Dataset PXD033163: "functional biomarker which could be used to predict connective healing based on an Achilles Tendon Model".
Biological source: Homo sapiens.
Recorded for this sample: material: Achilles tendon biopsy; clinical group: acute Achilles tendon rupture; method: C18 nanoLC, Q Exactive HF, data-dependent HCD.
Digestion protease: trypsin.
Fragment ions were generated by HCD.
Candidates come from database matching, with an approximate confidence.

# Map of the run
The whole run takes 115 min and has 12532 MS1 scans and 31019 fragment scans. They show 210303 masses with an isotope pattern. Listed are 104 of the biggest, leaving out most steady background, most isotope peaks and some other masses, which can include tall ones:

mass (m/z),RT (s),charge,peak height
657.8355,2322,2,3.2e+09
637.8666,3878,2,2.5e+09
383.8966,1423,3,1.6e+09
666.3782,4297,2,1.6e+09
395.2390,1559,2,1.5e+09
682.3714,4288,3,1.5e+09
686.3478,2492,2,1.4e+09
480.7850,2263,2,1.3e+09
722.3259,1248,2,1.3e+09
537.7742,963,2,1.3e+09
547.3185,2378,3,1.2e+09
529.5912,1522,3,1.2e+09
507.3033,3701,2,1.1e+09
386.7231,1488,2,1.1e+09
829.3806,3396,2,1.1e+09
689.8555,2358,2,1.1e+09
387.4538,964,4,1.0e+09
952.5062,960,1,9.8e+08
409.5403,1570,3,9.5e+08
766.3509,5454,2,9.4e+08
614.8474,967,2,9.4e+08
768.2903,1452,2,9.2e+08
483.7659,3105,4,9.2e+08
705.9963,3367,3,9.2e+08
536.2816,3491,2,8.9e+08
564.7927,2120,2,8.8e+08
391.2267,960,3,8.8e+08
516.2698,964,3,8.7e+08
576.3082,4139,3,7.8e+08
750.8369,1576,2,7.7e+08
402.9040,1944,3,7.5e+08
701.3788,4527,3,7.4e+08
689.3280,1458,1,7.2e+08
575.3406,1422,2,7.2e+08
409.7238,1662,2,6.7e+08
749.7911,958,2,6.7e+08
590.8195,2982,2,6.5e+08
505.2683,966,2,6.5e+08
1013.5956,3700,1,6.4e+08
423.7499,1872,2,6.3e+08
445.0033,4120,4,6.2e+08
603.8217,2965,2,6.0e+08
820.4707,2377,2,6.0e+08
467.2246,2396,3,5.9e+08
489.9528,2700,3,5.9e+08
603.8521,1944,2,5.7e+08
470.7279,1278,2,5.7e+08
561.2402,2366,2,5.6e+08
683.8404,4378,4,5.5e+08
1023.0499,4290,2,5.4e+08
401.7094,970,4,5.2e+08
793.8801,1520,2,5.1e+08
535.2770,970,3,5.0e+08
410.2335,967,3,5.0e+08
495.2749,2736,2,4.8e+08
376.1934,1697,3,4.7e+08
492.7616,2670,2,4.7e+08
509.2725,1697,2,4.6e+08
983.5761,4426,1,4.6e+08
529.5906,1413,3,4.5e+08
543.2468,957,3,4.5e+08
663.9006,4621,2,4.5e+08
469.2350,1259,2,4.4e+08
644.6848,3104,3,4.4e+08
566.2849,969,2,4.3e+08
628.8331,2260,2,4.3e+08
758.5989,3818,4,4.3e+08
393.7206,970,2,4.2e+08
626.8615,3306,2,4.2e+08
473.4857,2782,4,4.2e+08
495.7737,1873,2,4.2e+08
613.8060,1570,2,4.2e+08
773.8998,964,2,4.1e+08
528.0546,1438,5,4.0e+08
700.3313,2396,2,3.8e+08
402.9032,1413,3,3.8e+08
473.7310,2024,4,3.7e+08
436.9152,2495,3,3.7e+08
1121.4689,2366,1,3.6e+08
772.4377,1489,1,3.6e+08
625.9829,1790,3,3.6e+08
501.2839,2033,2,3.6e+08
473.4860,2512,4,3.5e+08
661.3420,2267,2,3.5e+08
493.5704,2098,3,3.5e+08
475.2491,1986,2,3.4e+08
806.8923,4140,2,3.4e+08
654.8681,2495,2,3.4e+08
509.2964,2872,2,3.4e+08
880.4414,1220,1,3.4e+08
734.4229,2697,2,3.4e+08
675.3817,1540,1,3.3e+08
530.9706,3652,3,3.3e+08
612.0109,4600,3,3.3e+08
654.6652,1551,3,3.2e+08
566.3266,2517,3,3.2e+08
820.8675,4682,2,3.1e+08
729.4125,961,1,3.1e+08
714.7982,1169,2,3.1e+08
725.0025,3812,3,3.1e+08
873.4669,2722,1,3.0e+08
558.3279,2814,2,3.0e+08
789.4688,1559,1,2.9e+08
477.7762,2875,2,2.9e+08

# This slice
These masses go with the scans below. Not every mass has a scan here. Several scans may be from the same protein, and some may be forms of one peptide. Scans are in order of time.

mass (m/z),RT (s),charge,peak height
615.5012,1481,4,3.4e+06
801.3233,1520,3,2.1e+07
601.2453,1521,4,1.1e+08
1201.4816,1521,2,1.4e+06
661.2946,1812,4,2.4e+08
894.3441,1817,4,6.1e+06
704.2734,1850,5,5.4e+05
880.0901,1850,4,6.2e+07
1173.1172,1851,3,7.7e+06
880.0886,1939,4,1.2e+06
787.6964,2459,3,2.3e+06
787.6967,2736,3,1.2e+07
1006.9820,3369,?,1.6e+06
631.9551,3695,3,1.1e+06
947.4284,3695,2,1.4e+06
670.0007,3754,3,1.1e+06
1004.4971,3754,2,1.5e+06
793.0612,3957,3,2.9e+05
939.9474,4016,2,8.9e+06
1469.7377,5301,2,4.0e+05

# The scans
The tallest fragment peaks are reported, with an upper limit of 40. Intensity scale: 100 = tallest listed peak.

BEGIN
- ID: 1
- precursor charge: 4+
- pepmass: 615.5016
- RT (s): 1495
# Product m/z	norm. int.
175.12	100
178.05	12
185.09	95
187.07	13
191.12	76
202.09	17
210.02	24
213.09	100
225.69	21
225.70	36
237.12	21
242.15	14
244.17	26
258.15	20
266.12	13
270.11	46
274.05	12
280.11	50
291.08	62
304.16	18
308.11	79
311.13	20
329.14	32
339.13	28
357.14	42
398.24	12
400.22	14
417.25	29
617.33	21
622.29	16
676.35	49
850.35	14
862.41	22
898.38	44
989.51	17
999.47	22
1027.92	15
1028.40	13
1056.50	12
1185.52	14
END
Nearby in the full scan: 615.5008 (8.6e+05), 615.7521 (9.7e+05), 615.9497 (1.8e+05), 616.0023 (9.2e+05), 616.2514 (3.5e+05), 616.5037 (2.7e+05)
Fragment matches: {"175.12": "y1", "304.16": "y2", "417.25": "y3", "676.35": "y5", "862.41": "y7", "1056.50": "y8", "1185.52": "y9", "898.38": "y14++", "1027.92": "y17++", "308.11": "b2", "400.22": "y3-NH3", "280.11": "a2", "270.11": "internal PDG", "329.14": "internal GSPS", "357.14": "internal PDGS"}
Likeliest peptide: FC[Carbamidomethyl]PDGSPSEC[Carbamidomethyl]HEH[Carbamidomethyl]ADC[Carbamidomethyl]VLER
P(correct): 40%
Alternatives: FC[Carbamidomethyl]PDGSPSEC[Carbamidomethyl]HE[Carbamidomethyl]HADC[Carbamidomethyl]VLER (15%); FC[Carbamidomethyl]PDGSPSEC[Carbamidomethyl]H[Carbamidomethyl]EHADC[Carbamidomethyl]VLER (10%); anything else (35%)
These differ only in where the modification sits.
Source protein: Cartilage oligomeric matrix protein (COMP, P49747), if the peptide is right

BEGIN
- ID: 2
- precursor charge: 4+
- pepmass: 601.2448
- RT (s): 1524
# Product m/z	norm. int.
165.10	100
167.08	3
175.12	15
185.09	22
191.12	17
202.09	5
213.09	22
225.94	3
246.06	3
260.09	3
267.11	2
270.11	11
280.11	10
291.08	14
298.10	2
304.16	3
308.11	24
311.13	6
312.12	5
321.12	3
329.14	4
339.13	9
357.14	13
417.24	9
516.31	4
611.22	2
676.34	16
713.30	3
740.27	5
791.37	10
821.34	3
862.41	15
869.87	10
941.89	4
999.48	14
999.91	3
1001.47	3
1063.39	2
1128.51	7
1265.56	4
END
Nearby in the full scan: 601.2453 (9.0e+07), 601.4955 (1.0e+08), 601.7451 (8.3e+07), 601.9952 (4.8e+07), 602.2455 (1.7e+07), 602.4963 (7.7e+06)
Fragment matches: {"175.12": "y1", "304.16": "y2", "417.24": "y3", "516.31": "y4", "676.34": "y5", "791.37": "y6", "862.41": "y7", "1128.51": "y9", "1265.56": "y10", "713.30": "y11++", "821.34": "y13++", "869.87": "y14++", "941.89": "y16++", "308.11": "b2", "280.11": "a2", "260.09": "internal DGS", "270.11": "internal PDG", "329.14": "internal GSPS", "357.14": "internal PDGS", "611.22": "internal PSEC[Carbamidomethyl]H", "740.27": "internal PSEC[Carbamidomethyl]HE"}
Likeliest peptide: FC[Carbamidomethyl]PDGSPSEC[Carbamidomethyl]HEHADC[Carbamidomethyl]VLER
P(correct): 99%
Source protein: Cartilage oligomeric matrix protein (COMP, P49747)

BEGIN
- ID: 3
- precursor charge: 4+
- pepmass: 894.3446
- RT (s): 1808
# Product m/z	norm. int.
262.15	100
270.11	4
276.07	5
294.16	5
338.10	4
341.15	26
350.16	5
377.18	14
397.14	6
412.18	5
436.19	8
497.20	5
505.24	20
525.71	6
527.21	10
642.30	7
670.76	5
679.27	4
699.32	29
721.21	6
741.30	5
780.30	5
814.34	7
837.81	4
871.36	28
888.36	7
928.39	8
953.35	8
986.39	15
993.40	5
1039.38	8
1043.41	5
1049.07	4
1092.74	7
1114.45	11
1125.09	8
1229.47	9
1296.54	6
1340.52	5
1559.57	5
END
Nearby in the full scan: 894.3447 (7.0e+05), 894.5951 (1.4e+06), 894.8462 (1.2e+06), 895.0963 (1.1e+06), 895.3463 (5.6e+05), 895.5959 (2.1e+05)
Fragment matches: {"262.15": "y2", "377.18": "y3", "505.24": "y4", "642.30": "y5", "699.32": "y6", "350.16": "y6++", "814.34": "y7", "871.36": "y8", "436.19": "y8++", "986.39": "y9", "1114.45": "y10", "1229.47": "y11", "679.27": "y12++", "780.30": "y14++", "837.81": "y15++", "953.35": "y17++", "1039.38": "y19++", "1340.52": "y12-NH3", "670.76": "y12-NH3++", "276.07": "internal C[Carbamidomethyl]D", "341.15": "internal PDQ", "412.18": "internal PDQA", "527.21": "internal PDQAD"}
Likeliest peptide: [Carbamidomethyl]-SNPDQADVDHDFVGDAC[Carbamidomethyl]DSDQDQDGDGHQDSR
P(correct): 50%
Alternatives: SNPDQADVDH[Carbamidomethyl]DFVGDAC[Carbamidomethyl]DSDQDQDGDGHQDSR (10%); anything else (40%)
These differ only in where the modification sits.
Source protein: Cartilage oligomeric matrix protein (COMP, P49747), if the peptide is right

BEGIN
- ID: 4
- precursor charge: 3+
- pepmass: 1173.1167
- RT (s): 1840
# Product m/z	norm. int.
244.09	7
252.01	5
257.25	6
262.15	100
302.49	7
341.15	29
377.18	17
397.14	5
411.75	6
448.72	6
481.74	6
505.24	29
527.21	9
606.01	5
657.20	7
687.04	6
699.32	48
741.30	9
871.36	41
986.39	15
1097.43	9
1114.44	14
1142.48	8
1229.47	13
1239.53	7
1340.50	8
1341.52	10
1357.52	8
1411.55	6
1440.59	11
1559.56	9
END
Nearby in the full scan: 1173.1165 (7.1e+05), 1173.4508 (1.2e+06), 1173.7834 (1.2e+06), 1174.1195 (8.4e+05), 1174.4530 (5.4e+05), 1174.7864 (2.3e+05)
Fragment matches: {"262.15": "y2", "377.18": "y3", "505.24": "y4", "699.32": "y6", "871.36": "y8", "986.39": "y9", "1114.44": "y10", "1229.47": "y11", "1357.52": "y12", "1341.52": "b12", "1440.59": "b13", "1097.43": "y10-NH3", "1340.50": "y12-NH3", "397.14": "b4-NH3", "244.09": "internal DQ", "341.15": "internal PDQ", "527.21": "internal PDQAD"}
Likeliest peptide: SNPDQADVDHDFVGDAC[Carbamidomethyl]DSDQDQDGDGHQDSR
P(correct): 90%
Source protein: Cartilage oligomeric matrix protein (COMP, P49747)

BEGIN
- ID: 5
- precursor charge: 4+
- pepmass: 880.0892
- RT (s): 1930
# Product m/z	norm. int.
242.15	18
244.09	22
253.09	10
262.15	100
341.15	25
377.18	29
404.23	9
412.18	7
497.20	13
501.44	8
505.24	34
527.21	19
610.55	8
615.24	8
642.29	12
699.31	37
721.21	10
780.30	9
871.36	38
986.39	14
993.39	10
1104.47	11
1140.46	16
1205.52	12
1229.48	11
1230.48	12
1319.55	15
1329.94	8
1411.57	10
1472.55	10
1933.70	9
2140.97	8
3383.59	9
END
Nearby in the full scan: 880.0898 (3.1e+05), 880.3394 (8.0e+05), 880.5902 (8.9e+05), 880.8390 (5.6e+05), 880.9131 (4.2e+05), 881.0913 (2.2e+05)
The same neutral mass as scan 4, at another charge, but 2 min later. Recurring here: that scan's y2, y3, y4, y6, y8, y9 and y11.
Fragment matches: {"262.15": "y2", "377.18": "y3", "505.24": "y4", "642.29": "y5", "699.31": "y6", "871.36": "y8", "986.39": "y9", "1229.48": "y11", "615.24": "y11++", "1472.55": "y13", "780.30": "y14++", "244.09": "internal DQ", "253.09": "internal DH", "341.15": "internal PDQ", "412.18": "internal PDQA", "527.21": "internal PDQAD", "1230.48": "y11 13C"}
Likeliest peptide: SNPDQADVDHDFVGDAC[Carbamidomethyl]DSDQDQDGDGHQDSR
P(correct): 90%
Source protein: Cartilage oligomeric matrix protein (COMP, P49747)

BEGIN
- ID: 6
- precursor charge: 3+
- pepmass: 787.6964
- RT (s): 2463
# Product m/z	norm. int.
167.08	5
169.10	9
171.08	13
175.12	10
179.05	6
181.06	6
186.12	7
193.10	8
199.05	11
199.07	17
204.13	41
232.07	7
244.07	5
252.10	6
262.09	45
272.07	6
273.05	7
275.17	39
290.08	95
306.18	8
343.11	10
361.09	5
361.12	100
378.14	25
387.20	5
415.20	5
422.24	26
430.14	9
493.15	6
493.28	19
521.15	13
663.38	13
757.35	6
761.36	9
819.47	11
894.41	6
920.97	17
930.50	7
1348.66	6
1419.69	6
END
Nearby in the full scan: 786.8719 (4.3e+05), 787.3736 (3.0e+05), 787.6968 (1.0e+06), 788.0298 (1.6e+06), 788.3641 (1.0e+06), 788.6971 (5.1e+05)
Fragment matches: none made
Likeliest peptide: no reliable match

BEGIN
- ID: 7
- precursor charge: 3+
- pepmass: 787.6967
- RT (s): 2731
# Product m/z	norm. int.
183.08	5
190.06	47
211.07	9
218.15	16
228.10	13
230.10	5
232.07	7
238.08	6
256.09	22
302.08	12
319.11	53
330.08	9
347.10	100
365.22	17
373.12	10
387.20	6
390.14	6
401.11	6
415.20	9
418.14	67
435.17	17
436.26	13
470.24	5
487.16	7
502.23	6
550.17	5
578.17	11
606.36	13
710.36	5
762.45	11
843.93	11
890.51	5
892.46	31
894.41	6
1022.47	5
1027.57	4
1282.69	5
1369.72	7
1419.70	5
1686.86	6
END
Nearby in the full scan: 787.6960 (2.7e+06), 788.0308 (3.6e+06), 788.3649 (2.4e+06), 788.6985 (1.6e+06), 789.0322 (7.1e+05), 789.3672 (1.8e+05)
Fragment matches: {"218.15": "y2", "365.22": "y3", "436.26": "y4", "606.36": "y6", "762.45": "y8", "890.51": "y9", "1027.57": "y10", "1282.69": "y13", "1369.72": "y14", "1686.86": "y17", "843.93": "y17++", "892.46": "y18++", "347.10": "b2", "418.14": "b3", "578.17": "b4", "190.06": "a1", "319.11": "a2", "390.14": "a3", "550.17": "a4", "232.07": "internal AC[Carbamidomethyl]", "415.20": "internal PPGY", "502.23": "internal PPGYS"}
Likeliest peptide: [Carbamidomethyl]-C[Carbamidomethyl]EAC[Carbamidomethyl]PPGYSGPTHQGVGLAFAK
P(correct): 70%
Alternatives: C[Carbamidomethyl]E[Carbamidomethyl]AC[Carbamidomethyl]PPGYSGPTHQGVGLAFAK (5%); anything else (25%)
These differ only in where the modification sits.
Source protein: Cartilage oligomeric matrix protein (COMP, P49747), if the peptide is right

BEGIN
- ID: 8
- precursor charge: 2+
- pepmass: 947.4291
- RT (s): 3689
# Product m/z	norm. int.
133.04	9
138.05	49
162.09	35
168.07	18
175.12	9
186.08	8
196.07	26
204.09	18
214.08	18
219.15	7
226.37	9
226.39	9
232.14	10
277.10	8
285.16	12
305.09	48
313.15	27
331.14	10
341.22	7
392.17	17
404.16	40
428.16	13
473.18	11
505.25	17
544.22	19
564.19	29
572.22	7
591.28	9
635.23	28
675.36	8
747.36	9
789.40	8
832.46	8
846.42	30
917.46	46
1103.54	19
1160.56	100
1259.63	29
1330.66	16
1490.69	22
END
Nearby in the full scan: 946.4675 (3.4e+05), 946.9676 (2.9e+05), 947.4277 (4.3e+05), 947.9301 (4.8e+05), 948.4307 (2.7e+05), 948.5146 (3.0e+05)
Fragment matches: {"175.12": "y1", "232.14": "y2", "392.17": "y3", "505.25": "y4", "675.36": "y6", "789.40": "y7", "846.42": "y8", "917.46": "y9", "1103.54": "y10", "1160.56": "y11", "1259.63": "y12", "1330.66": "y13", "1490.69": "y14", "305.09": "b2", "404.16": "b3", "564.19": "b4", "635.23": "b5", "277.10": "a2", "285.16": "internal NGI", "331.14": "internal VC[Carbamidomethyl]A", "133.04": "C(cam) immonium"}
Likeliest peptide: [Carbamidomethyl]-SC[Carbamidomethyl]VC[Carbamidomethyl]AVGWAGNGILC[Carbamidomethyl]GR
P(correct): 90%
Source protein: Cartilage oligomeric matrix protein (COMP, P49747)

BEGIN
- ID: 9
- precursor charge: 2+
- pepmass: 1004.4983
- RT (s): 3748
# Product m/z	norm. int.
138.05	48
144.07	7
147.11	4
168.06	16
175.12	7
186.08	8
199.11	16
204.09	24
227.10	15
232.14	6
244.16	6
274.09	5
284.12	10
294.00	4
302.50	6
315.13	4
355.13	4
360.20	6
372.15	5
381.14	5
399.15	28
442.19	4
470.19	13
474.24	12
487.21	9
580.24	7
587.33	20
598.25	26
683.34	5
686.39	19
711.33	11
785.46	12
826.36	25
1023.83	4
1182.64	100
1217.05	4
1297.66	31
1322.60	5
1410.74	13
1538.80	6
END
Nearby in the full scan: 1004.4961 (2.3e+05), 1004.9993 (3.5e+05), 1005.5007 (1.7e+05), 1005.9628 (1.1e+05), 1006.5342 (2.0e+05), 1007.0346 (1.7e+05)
Fragment matches: {"175.12": "y1", "232.14": "y2", "360.20": "y3", "474.24": "y4", "587.33": "y5", "686.39": "y6", "785.46": "y7", "1182.64": "y10", "1297.66": "y11", "1410.74": "y12", "1538.80": "y13", "227.10": "b2", "284.12": "b3", "399.15": "b4", "470.19": "b5", "598.25": "b6", "711.33": "b7", "826.36": "b8", "1322.60": "b12", "381.14": "b4-H2O", "580.24": "b6-H2O", "199.11": "a2", "442.19": "a5", "683.34": "a7", "315.13": "internal DAQ", "372.15": "internal GDAQ"}
Likeliest peptide: PEGDAQIDPNWVVLNQGR
P(correct): 99%
Source protein: Cartilage oligomeric matrix protein (COMP, P49747)

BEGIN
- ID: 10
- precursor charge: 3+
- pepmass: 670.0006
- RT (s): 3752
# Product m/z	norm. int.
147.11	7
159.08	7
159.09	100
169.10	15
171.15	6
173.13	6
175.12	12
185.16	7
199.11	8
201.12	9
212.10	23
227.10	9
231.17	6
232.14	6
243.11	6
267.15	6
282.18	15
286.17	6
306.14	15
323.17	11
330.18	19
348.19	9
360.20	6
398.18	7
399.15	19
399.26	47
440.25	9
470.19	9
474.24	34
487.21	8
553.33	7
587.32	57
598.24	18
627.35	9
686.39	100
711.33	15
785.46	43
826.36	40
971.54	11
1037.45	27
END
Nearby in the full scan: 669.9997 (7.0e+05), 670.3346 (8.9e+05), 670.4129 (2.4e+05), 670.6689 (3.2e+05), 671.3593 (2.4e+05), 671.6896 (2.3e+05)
Same neutral mass as scan 9, in a different charge state and at about the same time. Shared peaks include scan 9's b8, y1, y2, y3, y4, y5, y6 and y7.
Fragment matches: {"175.12": "y1", "232.14": "y2", "360.20": "y3", "474.24": "y4", "587.32": "y5", "686.39": "y6", "785.46": "y7", "971.54": "y8", "227.10": "b2", "399.15": "b4", "470.19": "b5", "598.24": "b6", "711.33": "b7", "826.36": "b8", "1037.45": "b10", "199.11": "a2", "212.10": "internal PN", "243.11": "internal NQ", "398.18": "internal PNW", "159.09": "W immonium"}
Likeliest peptide: PEGDAQIDPNWVVLNQGR
P(correct): 99%
Source protein: Cartilage oligomeric matrix protein (COMP, P49747)

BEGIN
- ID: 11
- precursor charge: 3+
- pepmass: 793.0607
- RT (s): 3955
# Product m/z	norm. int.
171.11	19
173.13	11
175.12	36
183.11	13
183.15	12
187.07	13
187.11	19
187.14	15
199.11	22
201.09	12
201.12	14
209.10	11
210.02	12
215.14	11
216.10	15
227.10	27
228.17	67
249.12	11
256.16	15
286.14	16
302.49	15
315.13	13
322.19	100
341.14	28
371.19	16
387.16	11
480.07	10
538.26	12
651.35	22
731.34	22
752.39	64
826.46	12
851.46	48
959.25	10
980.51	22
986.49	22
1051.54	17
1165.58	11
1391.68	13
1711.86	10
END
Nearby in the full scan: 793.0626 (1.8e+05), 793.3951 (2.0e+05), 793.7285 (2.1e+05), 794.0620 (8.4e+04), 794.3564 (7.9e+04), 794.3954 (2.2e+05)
Fragment matches: {"175.12": "y1", "322.19": "y2", "538.26": "y4", "651.35": "y5", "752.39": "y6", "851.46": "y7", "980.51": "y8", "1051.54": "y9", "1165.58": "y10", "1391.68": "y12", "256.16": "b2", "371.19": "b3", "826.46": "b7", "986.49": "b8", "228.17": "a2", "173.13": "internal VT-CO", "183.11": "internal VT-H2O", "187.14": "internal TL-CO", "199.11": "internal PE-CO", "201.09": "internal AE", "201.12": "internal VT", "215.14": "internal TL", "227.10": "internal PE", "315.13": "internal ENA", "341.14": "internal PEN"}
Likeliest peptide: [Carbamidomethyl]-VVDKIDVC[Carbamidomethyl]PENAEVTLTDFR
P(correct): 70%
Alternatives: anything else (30%)
Source protein: Cartilage oligomeric matrix protein (COMP, P49747), if the peptide is right

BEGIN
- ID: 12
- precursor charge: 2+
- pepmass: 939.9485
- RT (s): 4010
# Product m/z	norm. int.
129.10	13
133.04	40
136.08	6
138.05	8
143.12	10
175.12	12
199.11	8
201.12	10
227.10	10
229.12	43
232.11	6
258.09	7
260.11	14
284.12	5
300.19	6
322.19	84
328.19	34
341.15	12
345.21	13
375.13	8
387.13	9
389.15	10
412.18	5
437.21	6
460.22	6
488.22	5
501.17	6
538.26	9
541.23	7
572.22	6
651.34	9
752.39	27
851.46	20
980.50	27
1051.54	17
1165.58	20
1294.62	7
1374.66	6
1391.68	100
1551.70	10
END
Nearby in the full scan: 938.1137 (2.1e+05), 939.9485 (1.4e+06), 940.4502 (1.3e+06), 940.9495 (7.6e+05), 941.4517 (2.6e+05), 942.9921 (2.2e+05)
Fragment matches: {"175.12": "y1", "322.19": "y2", "437.21": "y3", "538.26": "y4", "651.34": "y5", "752.39": "y6", "851.46": "y7", "980.50": "y8", "1051.54": "y9", "1165.58": "y10", "1294.62": "y11", "1391.68": "y12", "1551.70": "y13", "229.12": "b2", "328.19": "b3", "488.22": "b4", "1374.66": "y12-NH3", "201.12": "a2", "300.19": "a3", "460.22": "a4", "199.11": "internal PE-CO", "227.10": "internal PE", "232.11": "internal VC[Carbamidomethyl]-CO", "258.09": "internal C[Carbamidomethyl]P", "260.11": "internal VC[Carbamidomethyl]", "341.15": "internal PEN", "375.13": "internal DVC[Carbamidomethyl]", "387.13": "internal C[Carbamidomethyl]PE", "412.18": "internal PENA", "501.17": "internal C[Carbamidomethyl]PEN", "541.23": "internal PENAE", "133.04": "C(cam) immonium"}
Likeliest peptide: IDVC[Carbamidomethyl]PENAEVTLTDFR
P(correct): 99%
Source protein: Cartilage oligomeric matrix protein (COMP, P49747) (or a close relative)

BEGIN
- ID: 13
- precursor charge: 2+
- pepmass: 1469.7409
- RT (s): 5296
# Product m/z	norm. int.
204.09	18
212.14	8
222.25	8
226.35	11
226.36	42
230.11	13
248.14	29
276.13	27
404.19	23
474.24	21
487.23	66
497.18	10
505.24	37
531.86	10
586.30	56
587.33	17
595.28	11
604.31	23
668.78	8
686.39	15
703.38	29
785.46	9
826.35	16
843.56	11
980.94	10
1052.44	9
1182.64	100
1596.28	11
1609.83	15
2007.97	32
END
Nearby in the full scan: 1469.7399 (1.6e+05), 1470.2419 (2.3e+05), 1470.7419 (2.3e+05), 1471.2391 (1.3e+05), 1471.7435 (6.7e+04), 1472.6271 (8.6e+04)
Fragment matches: {"474.24": "y4", "587.33": "y5", "686.39": "y6", "785.46": "y7", "1182.64": "y10", "1609.83": "y14", "2007.97": "y18", "276.13": "b2", "404.19": "b3", "505.24": "b4", "604.31": "b5", "703.38": "b6", "487.23": "b4-H2O", "586.30": "b5-H2O", "248.14": "a2", "230.11": "internal QT"}
Likeliest peptide: [Carbamidomethyl]-AFQTVVLDPEGDAQIDPNWVVLNQGR
P(correct): 40%
Alternatives: anything else (60%)
Source protein: Cartilage oligomeric matrix protein (COMP, P49747), if the peptide is right

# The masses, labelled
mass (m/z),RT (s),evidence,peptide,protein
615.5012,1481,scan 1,FC[Carbamidomethyl]PDGSPSEC[Carbamidomethyl]HEH[Carbamidomethyl]ADC[Carbamidomethyl]VLER (only a guess),"COMP, if the peptide is right"
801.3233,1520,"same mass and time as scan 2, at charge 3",FC[Carbamidomethyl]PDGSPSEC[Carbamidomethyl]HEHADC[Carbamidomethyl]VLER,COMP
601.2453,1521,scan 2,FC[Carbamidomethyl]PDGSPSEC[Carbamidomethyl]HEHADC[Carbamidomethyl]VLER,COMP
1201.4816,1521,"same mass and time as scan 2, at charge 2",FC[Carbamidomethyl]PDGSPSEC[Carbamidomethyl]HEHADC[Carbamidomethyl]VLER,COMP
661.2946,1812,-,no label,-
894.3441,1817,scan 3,[Carbamidomethyl]-SNPDQADVDHDFVGDAC[Carbamidomethyl]DSDQDQDGDGHQDSR (uncertain),"COMP, if the peptide is right"
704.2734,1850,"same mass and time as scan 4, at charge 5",SNPDQADVDHDFVGDAC[Carbamidomethyl]DSDQDQDGDGHQDSR,COMP
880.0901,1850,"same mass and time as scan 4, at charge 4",SNPDQADVDHDFVGDAC[Carbamidomethyl]DSDQDQDGDGHQDSR,COMP
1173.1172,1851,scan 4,SNPDQADVDHDFVGDAC[Carbamidomethyl]DSDQDQDGDGHQDSR,COMP
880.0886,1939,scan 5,SNPDQADVDHDFVGDAC[Carbamidomethyl]DSDQDQDGDGHQDSR,COMP
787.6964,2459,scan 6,no label,-
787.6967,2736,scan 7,[Carbamidomethyl]-C[Carbamidomethyl]EAC[Carbamidomethyl]PPGYSGPTHQGVGLAFAK (uncertain),"COMP, if the peptide is right"
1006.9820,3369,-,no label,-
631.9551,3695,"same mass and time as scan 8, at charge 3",[Carbamidomethyl]-SC[Carbamidomethyl]VC[Carbamidomethyl]AVGWAGNGILC[Carbamidomethyl]GR,COMP
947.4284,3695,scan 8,[Carbamidomethyl]-SC[Carbamidomethyl]VC[Carbamidomethyl]AVGWAGNGILC[Carbamidomethyl]GR,COMP
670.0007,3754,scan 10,PEGDAQIDPNWVVLNQGR,COMP
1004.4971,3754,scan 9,PEGDAQIDPNWVVLNQGR,COMP
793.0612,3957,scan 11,[Carbamidomethyl]-VVDKIDVC[Carbamidomethyl]PENAEVTLTDFR (uncertain),"COMP, if the peptide is right"
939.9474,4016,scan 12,IDVC[Carbamidomethyl]PENAEVTLTDFR,COMP (or a close relative)
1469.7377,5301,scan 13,[Carbamidomethyl]-AFQTVVLDPEGDAQIDPNWVVLNQGR (only a guess),"COMP, if the peptide is right"

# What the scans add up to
- Scans 2, 4, 5, 8, 9, 10 and 12: 5 peptides of Cartilage oligomeric matrix protein (COMP, P49747). These scans cover residues 228-247, 252-268, 414-445, 517-532 and 541-558 of its 757 residues. 1 of the peptides could also come from a close relative. Scans 1, 3, 7, 11 and 13 may belong here too.